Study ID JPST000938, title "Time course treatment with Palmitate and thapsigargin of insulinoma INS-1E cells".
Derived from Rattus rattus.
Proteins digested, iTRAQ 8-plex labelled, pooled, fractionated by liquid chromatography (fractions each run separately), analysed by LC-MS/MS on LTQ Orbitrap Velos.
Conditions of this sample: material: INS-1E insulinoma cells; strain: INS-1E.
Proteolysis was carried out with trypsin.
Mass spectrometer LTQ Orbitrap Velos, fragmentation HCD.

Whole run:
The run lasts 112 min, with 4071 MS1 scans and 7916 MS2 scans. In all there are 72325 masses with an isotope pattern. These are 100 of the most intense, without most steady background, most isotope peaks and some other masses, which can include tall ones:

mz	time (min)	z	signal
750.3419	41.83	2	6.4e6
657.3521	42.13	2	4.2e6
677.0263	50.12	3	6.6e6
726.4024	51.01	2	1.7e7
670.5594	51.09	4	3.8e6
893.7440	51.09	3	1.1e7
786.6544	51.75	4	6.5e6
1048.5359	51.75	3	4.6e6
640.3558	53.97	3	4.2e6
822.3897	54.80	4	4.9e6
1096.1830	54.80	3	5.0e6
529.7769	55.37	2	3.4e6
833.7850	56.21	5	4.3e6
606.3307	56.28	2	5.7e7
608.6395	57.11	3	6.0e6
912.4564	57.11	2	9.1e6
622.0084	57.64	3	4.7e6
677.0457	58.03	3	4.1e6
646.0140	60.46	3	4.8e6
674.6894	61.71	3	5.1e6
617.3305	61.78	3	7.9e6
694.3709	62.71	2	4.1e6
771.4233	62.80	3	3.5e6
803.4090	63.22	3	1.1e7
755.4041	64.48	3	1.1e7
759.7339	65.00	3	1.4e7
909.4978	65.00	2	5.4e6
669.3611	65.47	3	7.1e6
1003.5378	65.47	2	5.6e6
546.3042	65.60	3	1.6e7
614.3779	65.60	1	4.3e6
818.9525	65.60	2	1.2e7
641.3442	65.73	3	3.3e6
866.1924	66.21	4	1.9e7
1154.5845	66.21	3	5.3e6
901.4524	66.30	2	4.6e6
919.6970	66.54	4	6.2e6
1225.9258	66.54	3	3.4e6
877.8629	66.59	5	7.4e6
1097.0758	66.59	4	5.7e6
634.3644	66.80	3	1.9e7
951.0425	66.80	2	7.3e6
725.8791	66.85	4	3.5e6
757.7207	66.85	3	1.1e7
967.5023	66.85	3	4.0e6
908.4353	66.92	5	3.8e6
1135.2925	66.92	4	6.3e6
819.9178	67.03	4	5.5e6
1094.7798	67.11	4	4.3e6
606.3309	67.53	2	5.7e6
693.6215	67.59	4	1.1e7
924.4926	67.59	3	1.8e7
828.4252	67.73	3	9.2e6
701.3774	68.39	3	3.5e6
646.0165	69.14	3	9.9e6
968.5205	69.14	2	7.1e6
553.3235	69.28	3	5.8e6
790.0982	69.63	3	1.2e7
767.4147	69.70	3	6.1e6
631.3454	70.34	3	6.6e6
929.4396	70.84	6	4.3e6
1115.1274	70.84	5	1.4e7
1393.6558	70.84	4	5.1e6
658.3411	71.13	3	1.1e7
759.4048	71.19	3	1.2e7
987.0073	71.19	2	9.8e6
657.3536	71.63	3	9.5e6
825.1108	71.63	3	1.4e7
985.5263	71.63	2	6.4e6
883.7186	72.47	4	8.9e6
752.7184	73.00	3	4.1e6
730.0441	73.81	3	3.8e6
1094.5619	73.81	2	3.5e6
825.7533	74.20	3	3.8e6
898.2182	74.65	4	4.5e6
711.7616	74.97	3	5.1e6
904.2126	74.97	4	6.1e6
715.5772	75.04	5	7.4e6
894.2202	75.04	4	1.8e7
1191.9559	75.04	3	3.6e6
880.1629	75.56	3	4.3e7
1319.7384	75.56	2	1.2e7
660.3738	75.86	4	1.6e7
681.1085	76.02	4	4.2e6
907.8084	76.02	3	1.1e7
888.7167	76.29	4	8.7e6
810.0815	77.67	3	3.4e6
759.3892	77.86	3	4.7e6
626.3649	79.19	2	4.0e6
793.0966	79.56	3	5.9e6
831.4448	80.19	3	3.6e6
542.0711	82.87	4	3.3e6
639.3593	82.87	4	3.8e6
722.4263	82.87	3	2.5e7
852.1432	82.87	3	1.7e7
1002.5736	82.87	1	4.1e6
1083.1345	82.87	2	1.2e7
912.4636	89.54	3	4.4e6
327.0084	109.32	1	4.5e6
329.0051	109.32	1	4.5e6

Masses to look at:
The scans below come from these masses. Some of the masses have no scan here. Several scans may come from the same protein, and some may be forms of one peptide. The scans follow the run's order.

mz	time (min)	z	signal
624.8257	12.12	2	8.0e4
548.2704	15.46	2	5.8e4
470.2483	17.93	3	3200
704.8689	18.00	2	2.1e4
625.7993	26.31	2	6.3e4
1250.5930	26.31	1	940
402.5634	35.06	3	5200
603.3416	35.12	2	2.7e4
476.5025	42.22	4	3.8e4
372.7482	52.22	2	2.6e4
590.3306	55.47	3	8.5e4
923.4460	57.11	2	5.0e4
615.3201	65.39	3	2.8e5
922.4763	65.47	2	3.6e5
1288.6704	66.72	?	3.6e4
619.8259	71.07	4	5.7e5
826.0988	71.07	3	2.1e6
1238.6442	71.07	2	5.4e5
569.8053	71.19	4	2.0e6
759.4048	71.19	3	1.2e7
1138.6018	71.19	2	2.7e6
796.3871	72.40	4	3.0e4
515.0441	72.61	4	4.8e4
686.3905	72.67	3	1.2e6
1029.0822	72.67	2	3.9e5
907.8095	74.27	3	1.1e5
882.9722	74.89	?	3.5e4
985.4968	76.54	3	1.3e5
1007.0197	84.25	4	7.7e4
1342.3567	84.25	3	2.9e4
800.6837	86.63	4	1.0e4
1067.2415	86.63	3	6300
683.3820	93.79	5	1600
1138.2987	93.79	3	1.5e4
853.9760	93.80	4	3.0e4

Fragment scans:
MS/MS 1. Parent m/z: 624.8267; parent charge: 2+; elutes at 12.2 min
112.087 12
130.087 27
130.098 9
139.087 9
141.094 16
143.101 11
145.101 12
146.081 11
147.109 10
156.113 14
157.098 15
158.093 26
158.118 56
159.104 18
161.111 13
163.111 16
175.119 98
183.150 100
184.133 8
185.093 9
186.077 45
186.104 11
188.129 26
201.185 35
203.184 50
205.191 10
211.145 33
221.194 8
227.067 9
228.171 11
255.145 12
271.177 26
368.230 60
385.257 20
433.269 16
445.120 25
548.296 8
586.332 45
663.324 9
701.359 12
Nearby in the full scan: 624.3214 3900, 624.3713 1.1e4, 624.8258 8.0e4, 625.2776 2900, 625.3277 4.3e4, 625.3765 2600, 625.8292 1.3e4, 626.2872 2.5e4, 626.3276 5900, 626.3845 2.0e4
What it could be:
1. [iTRAQ8plex]-QDDGGSPIR (99%)
From: Neural cell adhesion molecule 1 (Ncam1, P13596, Rattus norvegicus)
What each peak is: 175.119: y1 +R, 385.257: y3 +PI, 586.332: y6 +GGS, 701.359: y7 +D, 433.269: b1 +[iTRAQ8plex]-Q, 548.296: b2 +D, 663.324: b3 +D, 158.093: y1-NH3, 271.177: y2-NH3, 368.230: y3-NH3, 112.087: imm(R-NH3)

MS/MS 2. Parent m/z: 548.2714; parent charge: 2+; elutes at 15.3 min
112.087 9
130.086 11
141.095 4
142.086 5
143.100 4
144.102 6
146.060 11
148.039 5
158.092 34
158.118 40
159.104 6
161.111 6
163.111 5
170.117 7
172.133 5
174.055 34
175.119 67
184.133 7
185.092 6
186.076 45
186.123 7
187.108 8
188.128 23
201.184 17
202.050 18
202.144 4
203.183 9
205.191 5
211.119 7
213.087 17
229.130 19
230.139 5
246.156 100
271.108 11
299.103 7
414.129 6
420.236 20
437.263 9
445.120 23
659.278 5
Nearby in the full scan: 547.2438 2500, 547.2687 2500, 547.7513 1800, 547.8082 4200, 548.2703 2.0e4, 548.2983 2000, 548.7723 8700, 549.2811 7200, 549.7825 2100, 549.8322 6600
What it could be: unidentified

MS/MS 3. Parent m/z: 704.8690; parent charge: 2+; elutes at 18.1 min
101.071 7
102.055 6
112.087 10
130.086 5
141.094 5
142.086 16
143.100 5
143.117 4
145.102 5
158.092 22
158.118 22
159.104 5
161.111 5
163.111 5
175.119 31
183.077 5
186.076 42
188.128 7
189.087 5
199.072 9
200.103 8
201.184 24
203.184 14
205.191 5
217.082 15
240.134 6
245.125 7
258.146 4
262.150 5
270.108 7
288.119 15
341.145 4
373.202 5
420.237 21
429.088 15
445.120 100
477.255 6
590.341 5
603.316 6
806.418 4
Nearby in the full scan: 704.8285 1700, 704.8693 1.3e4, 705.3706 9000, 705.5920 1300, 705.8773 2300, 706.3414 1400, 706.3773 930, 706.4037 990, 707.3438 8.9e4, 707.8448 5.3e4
What it could be:
1. [iTRAQ8plex]-DGLSEAAAQSR (99%)
From: Bifunctional coenzyme A synthase (Coasy, Q5XIA5, Rattus norvegicus)
What each peak is: 175.119: y1 +R, 262.150: y2 +S, 603.316: y6, 420.237: b1 +[iTRAQ8plex]-D, 477.255: b2 +G, 590.341: b3 +L, 806.418: b5 +SE, 158.092: y1-NH3, 245.125: y2-NH3, 240.134: int. GLS-H2O, 258.146: int. GLS, 270.108: int. SEA-H2O, 288.119: int. SEA, 101.071: imm(Q), 102.055: imm(E), 112.087: imm(R-NH3)

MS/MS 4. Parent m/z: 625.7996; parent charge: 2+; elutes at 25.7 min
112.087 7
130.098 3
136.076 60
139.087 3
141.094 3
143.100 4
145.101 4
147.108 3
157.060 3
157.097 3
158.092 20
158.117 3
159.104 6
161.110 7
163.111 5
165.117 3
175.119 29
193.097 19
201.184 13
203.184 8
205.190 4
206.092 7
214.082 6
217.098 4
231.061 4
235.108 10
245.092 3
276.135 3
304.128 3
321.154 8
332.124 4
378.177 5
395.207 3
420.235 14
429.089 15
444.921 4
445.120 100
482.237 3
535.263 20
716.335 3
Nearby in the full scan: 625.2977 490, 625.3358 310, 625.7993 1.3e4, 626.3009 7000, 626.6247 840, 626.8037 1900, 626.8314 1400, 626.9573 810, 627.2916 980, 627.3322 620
What it could be:
1. [iTRAQ8plex]-DDFSSGYR (99%)
From: Eukaryotic translation initiation factor 4H (Eif4h, Q5XI72, Rattus norvegicus)
What each peak is: 175.119: y1 +R, 395.207: y3 +GY, 482.237: y4 +S, 716.335: y6 +FS, 420.235: b1 +[iTRAQ8plex]-D, 535.263: b2 +D, 158.092: y1-NH3, 321.154: y2-NH3, 378.177: y3-NH3, 276.135: y5-H2O++, 112.087: imm(R-NH3), 136.076: imm(Y)

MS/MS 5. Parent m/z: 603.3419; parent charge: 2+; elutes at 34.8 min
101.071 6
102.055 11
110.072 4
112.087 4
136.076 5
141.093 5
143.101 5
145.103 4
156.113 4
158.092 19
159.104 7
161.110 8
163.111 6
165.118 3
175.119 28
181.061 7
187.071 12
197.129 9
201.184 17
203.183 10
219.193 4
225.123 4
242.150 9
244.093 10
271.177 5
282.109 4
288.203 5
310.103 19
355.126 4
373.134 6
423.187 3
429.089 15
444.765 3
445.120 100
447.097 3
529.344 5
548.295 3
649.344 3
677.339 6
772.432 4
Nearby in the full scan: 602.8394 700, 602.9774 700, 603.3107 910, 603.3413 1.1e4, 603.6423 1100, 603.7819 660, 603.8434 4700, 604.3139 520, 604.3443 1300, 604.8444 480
What it could be:
1. [iTRAQ8plex]-EGGELQLR (98%)
From: Lysosomal alpha-glucosidase (Gaa, Q6P7A9, Rattus norvegicus)
What each peak is: 175.119: y1 +R, 288.203: y2 +L, 529.344: y4 +LQ, 772.432: y7 +GGE, 548.295: b3 +[iTRAQ8plex]-EGG, 677.339: b4 +E, 158.092: y1-NH3, 271.177: y2-NH3, 649.344: a4, 101.071: imm(Q), 102.055: imm(E), 112.087: imm(R-NH3)

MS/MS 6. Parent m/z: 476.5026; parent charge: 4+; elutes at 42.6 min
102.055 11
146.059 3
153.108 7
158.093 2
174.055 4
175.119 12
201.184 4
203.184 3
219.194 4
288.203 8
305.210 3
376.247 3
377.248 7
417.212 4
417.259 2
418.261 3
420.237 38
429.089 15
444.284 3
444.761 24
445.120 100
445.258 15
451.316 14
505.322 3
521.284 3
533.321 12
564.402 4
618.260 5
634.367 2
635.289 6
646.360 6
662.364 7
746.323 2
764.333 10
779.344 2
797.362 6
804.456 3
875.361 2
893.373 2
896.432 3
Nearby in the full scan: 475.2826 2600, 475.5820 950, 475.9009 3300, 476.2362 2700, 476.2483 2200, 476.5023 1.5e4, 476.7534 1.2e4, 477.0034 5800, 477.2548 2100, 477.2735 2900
What it could be: not identified

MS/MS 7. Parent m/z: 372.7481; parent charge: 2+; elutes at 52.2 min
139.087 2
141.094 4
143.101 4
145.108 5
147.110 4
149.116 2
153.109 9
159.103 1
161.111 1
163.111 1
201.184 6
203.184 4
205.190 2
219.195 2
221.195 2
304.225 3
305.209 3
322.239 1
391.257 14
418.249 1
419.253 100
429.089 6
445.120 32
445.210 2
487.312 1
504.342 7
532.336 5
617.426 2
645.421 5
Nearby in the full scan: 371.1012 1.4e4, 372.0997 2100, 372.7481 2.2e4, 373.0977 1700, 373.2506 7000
What it could be: no peptide assigned

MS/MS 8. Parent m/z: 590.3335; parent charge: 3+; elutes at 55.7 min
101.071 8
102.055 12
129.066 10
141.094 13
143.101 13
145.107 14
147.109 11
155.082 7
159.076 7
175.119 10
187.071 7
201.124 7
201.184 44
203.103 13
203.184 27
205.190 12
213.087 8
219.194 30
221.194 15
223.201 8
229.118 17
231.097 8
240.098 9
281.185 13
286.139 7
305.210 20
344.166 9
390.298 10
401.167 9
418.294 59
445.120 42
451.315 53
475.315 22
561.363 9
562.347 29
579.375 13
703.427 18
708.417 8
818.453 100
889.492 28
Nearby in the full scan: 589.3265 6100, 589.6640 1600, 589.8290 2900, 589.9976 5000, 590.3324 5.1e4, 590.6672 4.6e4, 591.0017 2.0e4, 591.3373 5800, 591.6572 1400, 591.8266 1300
What it could be:
1. [iTRAQ8plex]-LGDIDAATEQK[iTRAQ8plex] (99%)
From: Oxysterol-binding protein (Osbpl10, F1LWM8, Rattus norvegicus)
What each peak is: 451.315: y1 +K[iTRAQ8plex], 579.375: y2 +Q, 708.417: y3 +E, 418.294: b1 +[iTRAQ8plex]-L, 475.315: b2 +G, 703.427: b4 +DI, 818.453: b5 +D, 889.492: b6 +A, 561.363: y2-H2O, 390.298: a1, 562.347: a3, 159.076: int. DA-CO, 187.071: int. DA, 201.124: int. DI-CO, 203.103: int. TE-CO, 213.087: int. TE-H2O, 229.118: int. DI, 231.097: int. TE, 286.139: int. GDI, 401.167: int. GDID, 101.071: imm(Q), 102.055: imm(E), 305.210: tag ion

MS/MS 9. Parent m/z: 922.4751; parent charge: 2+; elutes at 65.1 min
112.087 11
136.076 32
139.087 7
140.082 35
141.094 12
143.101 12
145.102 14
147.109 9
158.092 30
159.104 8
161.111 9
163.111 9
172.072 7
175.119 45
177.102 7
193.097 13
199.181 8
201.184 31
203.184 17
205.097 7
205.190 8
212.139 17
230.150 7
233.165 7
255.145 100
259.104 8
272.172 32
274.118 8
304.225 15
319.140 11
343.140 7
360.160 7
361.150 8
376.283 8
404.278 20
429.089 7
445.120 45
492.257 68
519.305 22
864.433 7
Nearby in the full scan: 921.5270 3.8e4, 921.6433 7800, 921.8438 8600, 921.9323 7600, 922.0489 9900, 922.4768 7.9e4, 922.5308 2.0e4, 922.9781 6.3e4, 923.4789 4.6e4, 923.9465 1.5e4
What it could be:
1. [iTRAQ8plex]-VDSSNGFLIDGYPR (90%)
From: Adenylate kinase isoenzyme 1 (Ak1, P39069, Rattus norvegicus)
What each peak is: 175.119: y1 +R, 272.172: y2 +P, 492.257: y4 +GY, 404.278: b1 +[iTRAQ8plex]-V, 519.305: b2 +D, 864.433: b6, 158.092: y1-NH3, 255.145: y2-NH3, 376.283: a1, 172.072: int. NG, 177.102: int. GF-CO, 205.097: int. GF, 259.104: int. SNG, 319.140: int. NGF, 112.087: imm(R-NH3), 136.076: imm(Y)

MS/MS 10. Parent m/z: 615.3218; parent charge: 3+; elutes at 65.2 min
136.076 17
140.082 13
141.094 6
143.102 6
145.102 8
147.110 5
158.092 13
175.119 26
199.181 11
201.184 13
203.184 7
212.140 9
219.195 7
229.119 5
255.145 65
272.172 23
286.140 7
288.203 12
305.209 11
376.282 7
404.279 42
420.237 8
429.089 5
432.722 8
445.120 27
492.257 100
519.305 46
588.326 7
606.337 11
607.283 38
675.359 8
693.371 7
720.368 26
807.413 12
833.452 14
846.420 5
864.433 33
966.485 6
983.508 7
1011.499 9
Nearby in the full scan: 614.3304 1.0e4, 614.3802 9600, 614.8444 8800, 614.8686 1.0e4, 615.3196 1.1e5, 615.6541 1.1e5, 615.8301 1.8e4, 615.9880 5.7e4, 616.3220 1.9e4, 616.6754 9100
Same neutral mass as scan 9, in a different charge state and at about the same time. The peaks in common include that scan's b1, b2, b6, y1, y2 and y4.
What it could be:
1. [iTRAQ8plex]-VDSSNGFLIDGYPR (99%)
From: Adenylate kinase isoenzyme 1 (Ak1, P39069, Rattus norvegicus)
What each peak is: 175.119: y1 +R, 272.172: y2 +P, 492.257: y4 +GY, 607.283: y5 +D, 720.368: y6 +I, 833.452: y7 +L, 404.279: b1 +[iTRAQ8plex]-V, 519.305: b2 +D, 606.337: b3 +S, 693.371: b4 +S, 807.413: b5 +N, 864.433: b6 +G, 1011.499: b7 +F, 158.092: y1-NH3, 255.145: y2-NH3, 588.326: b3-H2O, 675.359: b4-H2O, 846.420: b6-H2O, 376.282: a1, 983.508: a7, 229.119: int. ID, 286.140: int. IDG, 136.076: imm(Y), 305.209: tag ion

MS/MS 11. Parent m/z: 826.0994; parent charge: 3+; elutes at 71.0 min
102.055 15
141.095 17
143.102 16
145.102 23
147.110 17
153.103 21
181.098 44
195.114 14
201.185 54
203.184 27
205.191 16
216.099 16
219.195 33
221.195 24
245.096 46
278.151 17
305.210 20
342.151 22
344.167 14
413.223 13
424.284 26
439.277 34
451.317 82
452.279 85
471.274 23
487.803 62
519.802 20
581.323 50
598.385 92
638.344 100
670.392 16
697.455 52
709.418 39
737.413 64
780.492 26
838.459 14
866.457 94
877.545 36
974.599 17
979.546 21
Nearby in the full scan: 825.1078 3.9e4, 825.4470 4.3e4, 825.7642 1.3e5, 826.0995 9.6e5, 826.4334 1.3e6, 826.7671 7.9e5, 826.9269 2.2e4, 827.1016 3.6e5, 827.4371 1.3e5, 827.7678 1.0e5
What it could be:
1. [iTRAQ8plex]-FEGVELNTDEPPM[Oxidation]VFK[iTRAQ8plex] (99%)
From: Ubiquitin carboxyl-terminal hydrolase (Usp14, Q5U2N2, Rattus norvegicus)
What each peak is: 451.317: y1 +K[iTRAQ8plex], 598.385: y2 +F, 697.455: y3 +V, 471.274: y5++ +PM[Oxidation], 519.802: y6++ +P, 452.279: b1 +[iTRAQ8plex]-F, 581.323: b2 +E, 638.344: b3 +G, 737.413: b4 +V, 866.457: b5 +E, 979.546: b6 +L, 780.492: y4-CH4SO, 877.545: y5-CH4SO, 439.277: y5-CH4SO++, 974.599: y6-CH4SO, 487.803: y6-CH4SO++, 424.284: a1, 709.418: a4, 838.459: a5, 195.114: int. PP, 216.099: int. NT, 245.096: int. PM[Oxidation], 342.151: int. PPM[Oxidation], 344.167: int. PM[Oxidation]V, 102.055: imm(E), 305.210: tag ion

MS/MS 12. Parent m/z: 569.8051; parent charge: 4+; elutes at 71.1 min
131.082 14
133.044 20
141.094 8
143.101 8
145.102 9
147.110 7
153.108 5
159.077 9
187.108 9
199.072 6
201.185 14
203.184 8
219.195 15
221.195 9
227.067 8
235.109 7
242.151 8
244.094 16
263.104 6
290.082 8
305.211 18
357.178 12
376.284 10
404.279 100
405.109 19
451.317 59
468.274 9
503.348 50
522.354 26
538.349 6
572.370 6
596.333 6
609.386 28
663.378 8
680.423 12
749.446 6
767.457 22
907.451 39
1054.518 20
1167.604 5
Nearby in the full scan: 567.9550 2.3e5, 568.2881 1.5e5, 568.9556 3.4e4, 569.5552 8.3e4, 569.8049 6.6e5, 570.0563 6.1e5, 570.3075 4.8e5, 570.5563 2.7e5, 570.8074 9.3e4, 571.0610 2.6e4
What it could be:
1. [iTRAQ8plex]-VVC[Carbamidomethyl]EDFLQDVSASAK[iTRAQ8plex] (99%)
From: Poly [ADP-ribose] polymerase 1 (Parp1, P27008, Rattus norvegicus)
What each peak is: 451.317: y1 +K[iTRAQ8plex], 522.354: y2 +A, 609.386: y3 +S, 680.423: y4 +A, 767.457: y5 +S, 404.279: b1 +[iTRAQ8plex]-V, 503.348: b2 +V, 663.378: b3 +C[Carbamidomethyl], 907.451: b5 +ED, 1054.518: b6 +F, 1167.604: b7 +L, 749.446: y5-H2O, 376.284: a1, 131.082: int. SA-CO, 159.077: int. SA, 187.108: int. VS, 235.109: int. DF-CO, 242.151: int. LQ, 244.094: int. QD, 263.104: int. DF, 290.082: int. C[Carbamidomethyl]E, 357.178: int. LQD, 405.109: int. C[Carbamidomethyl]ED, 133.044: imm(C(cam)), 305.211: tag ion

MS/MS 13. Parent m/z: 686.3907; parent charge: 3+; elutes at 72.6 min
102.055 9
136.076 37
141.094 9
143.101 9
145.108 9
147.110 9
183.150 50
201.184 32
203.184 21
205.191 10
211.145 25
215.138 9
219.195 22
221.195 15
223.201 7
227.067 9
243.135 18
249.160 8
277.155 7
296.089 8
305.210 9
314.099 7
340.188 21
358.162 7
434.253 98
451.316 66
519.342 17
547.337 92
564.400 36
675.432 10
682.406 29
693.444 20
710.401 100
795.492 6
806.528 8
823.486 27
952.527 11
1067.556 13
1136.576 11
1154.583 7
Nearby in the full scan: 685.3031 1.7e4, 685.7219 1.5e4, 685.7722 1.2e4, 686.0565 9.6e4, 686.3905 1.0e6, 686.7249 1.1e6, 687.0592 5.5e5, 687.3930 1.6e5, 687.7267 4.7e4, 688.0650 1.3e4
What it could be:
1. [iTRAQ8plex]-ELYLEDSPLELK[iTRAQ8plex] (99%)
From: Nuclear pore membrane glycoprotein 210 (Nup210, P11654, Rattus norvegicus)
What each peak is: 451.316: y1 +K[iTRAQ8plex], 564.400: y2 +L, 693.444: y3 +E, 806.528: y4 +L, 434.253: b1 +[iTRAQ8plex]-E, 547.337: b2 +L, 710.401: b3 +Y, 823.486: b4 +L, 952.527: b5 +E, 1067.556: b6 +D, 1154.583: b7 +S, 675.432: y3-H2O, 1136.576: b7-H2O, 519.342: a2, 682.406: a3, 795.492: a4, 183.150: int. PL-CO, 211.145: int. PL, 215.138: int. LE-CO, 243.135: int. LE, 249.160: int. LY-CO, 277.155: int. LY, 340.188: int. PLE, 358.162: int. LED, 102.055: imm(E), 136.076: imm(Y), 305.210: tag ion

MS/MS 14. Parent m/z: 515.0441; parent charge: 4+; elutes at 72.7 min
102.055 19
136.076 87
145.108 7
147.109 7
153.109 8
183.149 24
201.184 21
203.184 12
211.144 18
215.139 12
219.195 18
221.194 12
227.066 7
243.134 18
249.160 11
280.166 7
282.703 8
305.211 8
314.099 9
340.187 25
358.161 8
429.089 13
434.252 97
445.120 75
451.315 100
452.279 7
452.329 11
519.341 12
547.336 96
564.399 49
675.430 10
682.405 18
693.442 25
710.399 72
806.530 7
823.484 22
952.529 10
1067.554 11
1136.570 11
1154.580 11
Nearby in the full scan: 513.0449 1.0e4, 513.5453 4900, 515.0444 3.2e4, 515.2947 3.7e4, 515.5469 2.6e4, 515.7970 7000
Same neutral mass as scan 13, in a different charge state and at about the same time. Recurring here: scan 13's b4, b5, b6, b7, y1, y2, y3 and y4.
What it could be:
1. [iTRAQ8plex]-ELYLEDSPLELK[iTRAQ8plex] (99%)
From: Nuclear pore membrane glycoprotein 210 (Nup210, P11654, Rattus norvegicus)
What each peak is: 451.315: y1 +K[iTRAQ8plex], 564.399: y2 +L, 282.703: y2++, 693.442: y3 +E, 806.530: y4 +L, 434.252: b1 +[iTRAQ8plex]-E, 547.336: b2 +L, 710.399: b3 +Y, 823.484: b4 +L, 952.529: b5 +E, 1067.554: b6 +D, 1154.580: b7 +S, 675.430: y3-H2O, 1136.570: b7-H2O, 519.341: a2, 682.405: a3, 183.149: int. PL-CO, 211.144: int. PL, 215.139: int. LE-CO, 243.134: int. LE, 340.187: int. PLE, 358.161: int. LED, 102.055: imm(E), 136.076: imm(Y), 305.211: tag ion

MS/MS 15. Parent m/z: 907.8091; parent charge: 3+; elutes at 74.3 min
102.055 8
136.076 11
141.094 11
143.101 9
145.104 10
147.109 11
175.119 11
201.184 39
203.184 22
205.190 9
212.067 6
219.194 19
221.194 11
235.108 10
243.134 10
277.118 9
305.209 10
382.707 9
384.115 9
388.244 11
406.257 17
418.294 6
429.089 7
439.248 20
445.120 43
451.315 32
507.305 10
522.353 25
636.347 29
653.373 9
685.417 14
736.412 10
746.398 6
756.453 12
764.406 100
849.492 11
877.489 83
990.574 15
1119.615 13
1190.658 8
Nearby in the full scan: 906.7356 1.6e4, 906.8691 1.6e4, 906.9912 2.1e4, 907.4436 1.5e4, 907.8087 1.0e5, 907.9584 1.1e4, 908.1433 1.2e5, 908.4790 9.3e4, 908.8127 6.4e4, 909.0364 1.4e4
What it could be:
1. [iTRAQ8plex]-TTEQLIEAVNNGDFEAYAK[iTRAQ8plex] (99%)
From: Calcium/calmodulin-dependent protein kinase type II subunit beta (Camk2b, P08413, Rattus norvegicus)
What each peak is: 451.315: y1 +K[iTRAQ8plex], 522.353: y2 +A, 685.417: y3 +Y, 756.453: y4 +A, 406.257: b1 +[iTRAQ8plex]-T, 507.305: b2 +T, 636.347: b3 +E, 764.406: b4 +Q, 877.489: b5 +L, 990.574: b6 +I, 1119.615: b7 +E, 1190.658: b8 +A, 746.398: b4-H2O, 736.412: a4, 849.492: a5, 235.108: int. AY, 243.134: int. IE, 277.118: int. FE, 102.055: imm(E), 136.076: imm(Y), 305.209: tag ion

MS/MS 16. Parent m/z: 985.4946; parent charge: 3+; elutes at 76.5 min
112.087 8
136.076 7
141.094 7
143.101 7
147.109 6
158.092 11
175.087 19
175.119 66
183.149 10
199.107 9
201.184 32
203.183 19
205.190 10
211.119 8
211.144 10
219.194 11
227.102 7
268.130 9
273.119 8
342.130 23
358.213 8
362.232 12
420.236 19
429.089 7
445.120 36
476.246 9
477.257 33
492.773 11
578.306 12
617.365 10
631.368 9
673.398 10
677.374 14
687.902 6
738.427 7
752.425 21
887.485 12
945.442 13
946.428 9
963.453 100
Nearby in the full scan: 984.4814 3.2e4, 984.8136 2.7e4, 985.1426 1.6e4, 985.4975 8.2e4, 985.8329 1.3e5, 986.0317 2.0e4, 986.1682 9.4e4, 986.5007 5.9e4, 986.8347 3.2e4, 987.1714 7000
What it could be:
1. [iTRAQ8plex]-GDTVARPLFLEFPEDPSTW[Oxidation]SVDR (25%)
2. [iTRAQ8plex]-GDTVARPLFLEFPEDP[Oxidation]STWSVDR (15%)
Positional isomers that this scan does not fully resolve.
From: Lysosomal alpha-glucosidase (Gaa, Q6P7A9, Rattus norvegicus), if the peptide is right
What each peak is for the first candidate: 175.119: y1 +R, 476.246: y4 +SVD, 963.453: y8, 362.232: b1 +[iTRAQ8plex]-G, 477.257: b2 +D, 578.306: b3 +T, 677.374: b4 +V, 631.368: b9++, 687.902: b10++ +L, 752.425: b11++ +E, 158.092: y1-NH3, 273.119: y2-NH3, 945.442: y8-H2O, 946.428: y8-NH3, 887.485: b6-NH3, 492.773: b7-NH3++, 183.149: int. PL-CO, 199.107: int. PE-CO, 211.144: int. PL, 227.102: int. PE, 342.130: int. PED, 358.213: int. PLF, 112.087: imm(R-NH3)

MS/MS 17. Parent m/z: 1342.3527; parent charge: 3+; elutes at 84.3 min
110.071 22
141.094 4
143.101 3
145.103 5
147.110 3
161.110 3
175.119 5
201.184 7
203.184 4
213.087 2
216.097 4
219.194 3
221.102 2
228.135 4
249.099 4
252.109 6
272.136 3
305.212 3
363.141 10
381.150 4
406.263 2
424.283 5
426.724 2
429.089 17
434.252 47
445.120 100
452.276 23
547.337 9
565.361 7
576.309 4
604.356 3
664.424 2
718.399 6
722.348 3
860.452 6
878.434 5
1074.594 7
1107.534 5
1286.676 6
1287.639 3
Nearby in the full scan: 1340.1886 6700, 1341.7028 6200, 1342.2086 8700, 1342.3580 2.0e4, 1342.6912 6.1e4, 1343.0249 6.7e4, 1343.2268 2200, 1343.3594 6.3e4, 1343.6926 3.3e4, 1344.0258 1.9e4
What it could be:
1. [iTRAQ8plex]-EIGNC[Carbamidomethyl]TQITNLDLQHNELLDLPDTIGNLSSLNR (90%)
From: Leucine-rich repeat protein SHOC-2 (Shoc2, Q6AYI5, Rattus norvegicus)
What each peak is: 175.119: y1 +R, 576.309: y5, 860.452: y8 +GNL, 1074.594: y10 +TI, 1286.676: y12 +PD, 434.252: b1 +[iTRAQ8plex]-E, 547.337: b2 +I, 604.356: b3 +G, 718.399: b4 +N, 878.434: b5 +C[Carbamidomethyl], 1107.534: b7 +TQ, 272.136: y2-NH3, 406.263: a1, 363.141: int. HNE-H2O, 381.150: int. HNE, 110.071: imm(H), 305.212: tag ion

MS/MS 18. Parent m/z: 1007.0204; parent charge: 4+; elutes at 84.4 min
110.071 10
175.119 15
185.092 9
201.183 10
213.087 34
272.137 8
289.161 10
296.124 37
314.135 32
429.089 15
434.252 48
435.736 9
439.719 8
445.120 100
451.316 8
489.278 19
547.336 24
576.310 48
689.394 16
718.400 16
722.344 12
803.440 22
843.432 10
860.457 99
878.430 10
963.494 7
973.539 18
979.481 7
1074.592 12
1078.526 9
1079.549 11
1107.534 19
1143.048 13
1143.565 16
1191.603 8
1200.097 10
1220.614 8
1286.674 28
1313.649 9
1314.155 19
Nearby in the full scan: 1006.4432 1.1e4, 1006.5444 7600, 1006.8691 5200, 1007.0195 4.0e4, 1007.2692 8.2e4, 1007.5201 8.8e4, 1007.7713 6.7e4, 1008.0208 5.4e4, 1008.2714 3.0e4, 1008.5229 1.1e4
Same neutral mass as scan 17, at another charge and at about the same time. The peaks in common include scan 17's b4, b5, b7, y1, y5, y8, y10 and y12.
What it could be:
1. [iTRAQ8plex]-EIGNC[Carbamidomethyl]TQITNLDLQHNELLDLPDTIGNLSSLNR (99%)
From: Leucine-rich repeat protein SHOC-2 (Shoc2, Q6AYI5, Rattus norvegicus)
What each peak is: 175.119: y1 +R, 289.161: y2 +N, 489.278: y4 +SL, 576.310: y5 +S, 689.394: y6 +L, 803.440: y7 +N, 860.457: y8 +G, 973.539: y9 +I, 1074.592: y10 +T, 1286.674: y12 +PD, 434.252: b1 +[iTRAQ8plex]-E, 547.336: b2 +I, 718.400: b4 +GN, 878.430: b5 +C[Carbamidomethyl], 979.481: b6 +T, 1107.534: b7 +Q, 1220.614: b8 +I, 1078.526: b16++, 1143.048: b17++ +E, 1313.649: b20++ +LLD, 272.137: y2-NH3, 843.432: y8-NH3, 1079.549: a7, 185.092: int. PD-CO, 213.087: int. PD, 296.124: int. PDT-H2O, 314.135: int. PDT, 110.071: imm(H), 1143.565: b17++ M+1, 1314.155: b20++ M+1

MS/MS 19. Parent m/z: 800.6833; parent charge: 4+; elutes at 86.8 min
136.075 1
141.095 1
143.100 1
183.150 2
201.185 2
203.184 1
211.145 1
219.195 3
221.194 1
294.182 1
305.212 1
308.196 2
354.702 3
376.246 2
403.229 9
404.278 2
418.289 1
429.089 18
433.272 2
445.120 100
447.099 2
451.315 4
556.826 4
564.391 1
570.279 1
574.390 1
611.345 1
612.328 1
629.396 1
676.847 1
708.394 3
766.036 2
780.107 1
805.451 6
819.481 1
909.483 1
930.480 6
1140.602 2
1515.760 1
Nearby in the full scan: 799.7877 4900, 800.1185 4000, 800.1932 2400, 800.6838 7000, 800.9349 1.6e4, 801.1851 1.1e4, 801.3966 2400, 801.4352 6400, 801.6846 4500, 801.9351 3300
What it could be:
1. [iTRAQ8plex]-AGPVGDEPLTEEILQSFPPLPPC[Carbamidomethyl]K[iTRAQ8plex] (90%)
From: Kinesin family member 23 (Kif23, A0A8I6GJ20, Rattus norvegicus)
What each peak is: 451.315: y1 +K[iTRAQ8plex], 611.345: y2 +C[Carbamidomethyl], 708.394: y3 +P, 354.702: y3++, 805.451: y4 +P, 403.229: y4++, 556.826: y7++ +PPL, 376.246: b1 +[iTRAQ8plex]-A, 433.272: b2 +G, 629.396: b4 +PV, 930.480: b7 +GDE, 1140.602: b9 +PL, 308.196: int. PPL, 570.279: int. PLTEE, 305.212: tag ion

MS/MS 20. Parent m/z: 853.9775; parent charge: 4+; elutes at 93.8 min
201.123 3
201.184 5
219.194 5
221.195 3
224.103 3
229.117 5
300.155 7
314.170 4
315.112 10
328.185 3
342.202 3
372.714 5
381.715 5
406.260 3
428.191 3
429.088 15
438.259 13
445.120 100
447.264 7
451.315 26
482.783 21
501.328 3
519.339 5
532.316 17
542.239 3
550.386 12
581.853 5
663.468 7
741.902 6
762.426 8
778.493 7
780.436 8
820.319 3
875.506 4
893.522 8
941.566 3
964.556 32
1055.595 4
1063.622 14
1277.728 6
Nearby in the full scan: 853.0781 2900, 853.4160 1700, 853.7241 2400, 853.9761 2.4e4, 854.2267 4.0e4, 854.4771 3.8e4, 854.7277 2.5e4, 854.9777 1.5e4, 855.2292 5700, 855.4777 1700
What it could be:
1. [iTRAQ8plex]-TISSSLAVVDLIDAIQPGC[Carbamidomethyl]INYDLVK[iTRAQ8plex] (99%)
From: Plastin-3 (Pls3, Q63598, Rattus norvegicus)
What each peak is: 451.315: y1 +K[iTRAQ8plex], 550.386: y2 +V, 663.468: y3 +L, 778.493: y4 +D, 941.566: y5 +Y, 1055.595: y6 +N, 741.902: y10++, 406.260: b1 +[iTRAQ8plex]-T, 519.339: b2 +I, 780.436: b5 +SSS, 893.522: b6 +L, 964.556: b7 +A, 1063.622: b8 +V, 1277.728: b10 +VD, 501.328: b2-H2O, 762.426: b5-H2O, 875.506: b6-H2O, 300.155: int. IDA, 314.170: int. VVD, 315.112: int. PGC[Carbamidomethyl], 328.185: int. VDL, 342.202: int. DLI, 428.191: int. PGC[Carbamidomethyl]I, 542.239: int. PGC[Carbamidomethyl]IN

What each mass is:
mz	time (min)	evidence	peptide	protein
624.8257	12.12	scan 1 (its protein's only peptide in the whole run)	[iTRAQ8plex]-QDDGGSPIR	Ncam1 (rests on one peptide)
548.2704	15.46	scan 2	unknown	-
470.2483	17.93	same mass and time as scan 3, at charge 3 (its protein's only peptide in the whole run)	[iTRAQ8plex]-DGLSEAAAQSR	Coasy (rests on one peptide)
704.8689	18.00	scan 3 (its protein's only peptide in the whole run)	[iTRAQ8plex]-DGLSEAAAQSR	Coasy (rests on one peptide)
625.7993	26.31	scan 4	[iTRAQ8plex]-DDFSSGYR	Eif4h
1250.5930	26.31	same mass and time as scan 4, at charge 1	[iTRAQ8plex]-DDFSSGYR	Eif4h
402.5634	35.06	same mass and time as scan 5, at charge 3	[iTRAQ8plex]-EGGELQLR	Gaa
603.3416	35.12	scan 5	[iTRAQ8plex]-EGGELQLR	Gaa
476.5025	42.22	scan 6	unknown	-
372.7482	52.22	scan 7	unknown	-
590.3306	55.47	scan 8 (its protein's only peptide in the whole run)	[iTRAQ8plex]-LGDIDAATEQK[iTRAQ8plex]	Osbpl10 (rests on one peptide)
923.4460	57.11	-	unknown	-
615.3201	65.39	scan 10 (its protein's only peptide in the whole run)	[iTRAQ8plex]-VDSSNGFLIDGYPR	Ak1 (rests on one peptide)
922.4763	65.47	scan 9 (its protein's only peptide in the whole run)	[iTRAQ8plex]-VDSSNGFLIDGYPR	Ak1 (rests on one peptide)
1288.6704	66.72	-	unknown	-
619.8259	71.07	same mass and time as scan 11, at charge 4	[iTRAQ8plex]-FEGVELNTDEPPM[Oxidation]VFK[iTRAQ8plex]	Usp14
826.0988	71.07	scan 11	[iTRAQ8plex]-FEGVELNTDEPPM[Oxidation]VFK[iTRAQ8plex]	Usp14
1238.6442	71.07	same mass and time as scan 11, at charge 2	[iTRAQ8plex]-FEGVELNTDEPPM[Oxidation]VFK[iTRAQ8plex]	Usp14
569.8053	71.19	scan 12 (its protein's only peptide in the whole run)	[iTRAQ8plex]-VVC[Carbamidomethyl]EDFLQDVSASAK[iTRAQ8plex]	Parp1 (rests on one peptide)
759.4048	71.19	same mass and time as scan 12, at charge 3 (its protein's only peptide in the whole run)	[iTRAQ8plex]-VVC[Carbamidomethyl]EDFLQDVSASAK[iTRAQ8plex]	Parp1 (rests on one peptide)
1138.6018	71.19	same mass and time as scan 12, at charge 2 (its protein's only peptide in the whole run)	[iTRAQ8plex]-VVC[Carbamidomethyl]EDFLQDVSASAK[iTRAQ8plex]	Parp1 (rests on one peptide)
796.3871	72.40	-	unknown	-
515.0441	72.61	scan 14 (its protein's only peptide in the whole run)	[iTRAQ8plex]-ELYLEDSPLELK[iTRAQ8plex]	Nup210 (rests on one peptide)
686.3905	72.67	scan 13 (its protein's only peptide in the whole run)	[iTRAQ8plex]-ELYLEDSPLELK[iTRAQ8plex]	Nup210 (rests on one peptide)
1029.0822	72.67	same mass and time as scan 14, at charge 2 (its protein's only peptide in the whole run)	[iTRAQ8plex]-ELYLEDSPLELK[iTRAQ8plex]	Nup210 (rests on one peptide)
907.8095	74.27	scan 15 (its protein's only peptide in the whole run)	[iTRAQ8plex]-TTEQLIEAVNNGDFEAYAK[iTRAQ8plex]	Camk2b (rests on one peptide)
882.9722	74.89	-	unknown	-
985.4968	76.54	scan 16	[iTRAQ8plex]-GDTVARPLFLEFPEDPSTW[Oxidation]SVDR (only a guess)	Gaa, if the peptide is right
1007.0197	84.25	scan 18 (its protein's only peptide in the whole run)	[iTRAQ8plex]-EIGNC[Carbamidomethyl]TQITNLDLQHNELLDLPDTIGNLSSLNR	Shoc2 (rests on one peptide)
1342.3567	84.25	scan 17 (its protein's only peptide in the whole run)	[iTRAQ8plex]-EIGNC[Carbamidomethyl]TQITNLDLQHNELLDLPDTIGNLSSLNR	Shoc2 (rests on one peptide)
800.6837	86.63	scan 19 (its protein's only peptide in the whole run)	[iTRAQ8plex]-AGPVGDEPLTEEILQSFPPLPPC[Carbamidomethyl]K[iTRAQ8plex]	Kif23 (rests on one peptide)
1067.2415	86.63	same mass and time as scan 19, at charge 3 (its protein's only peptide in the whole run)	[iTRAQ8plex]-AGPVGDEPLTEEILQSFPPLPPC[Carbamidomethyl]K[iTRAQ8plex]	Kif23 (rests on one peptide)
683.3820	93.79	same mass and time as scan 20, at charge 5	[iTRAQ8plex]-TISSSLAVVDLIDAIQPGC[Carbamidomethyl]INYDLVK[iTRAQ8plex]	Pls3
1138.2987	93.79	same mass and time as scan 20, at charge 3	[iTRAQ8plex]-TISSSLAVVDLIDAIQPGC[Carbamidomethyl]INYDLVK[iTRAQ8plex]	Pls3
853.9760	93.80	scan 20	[iTRAQ8plex]-TISSSLAVVDLIDAIQPGC[Carbamidomethyl]INYDLVK[iTRAQ8plex]	Pls3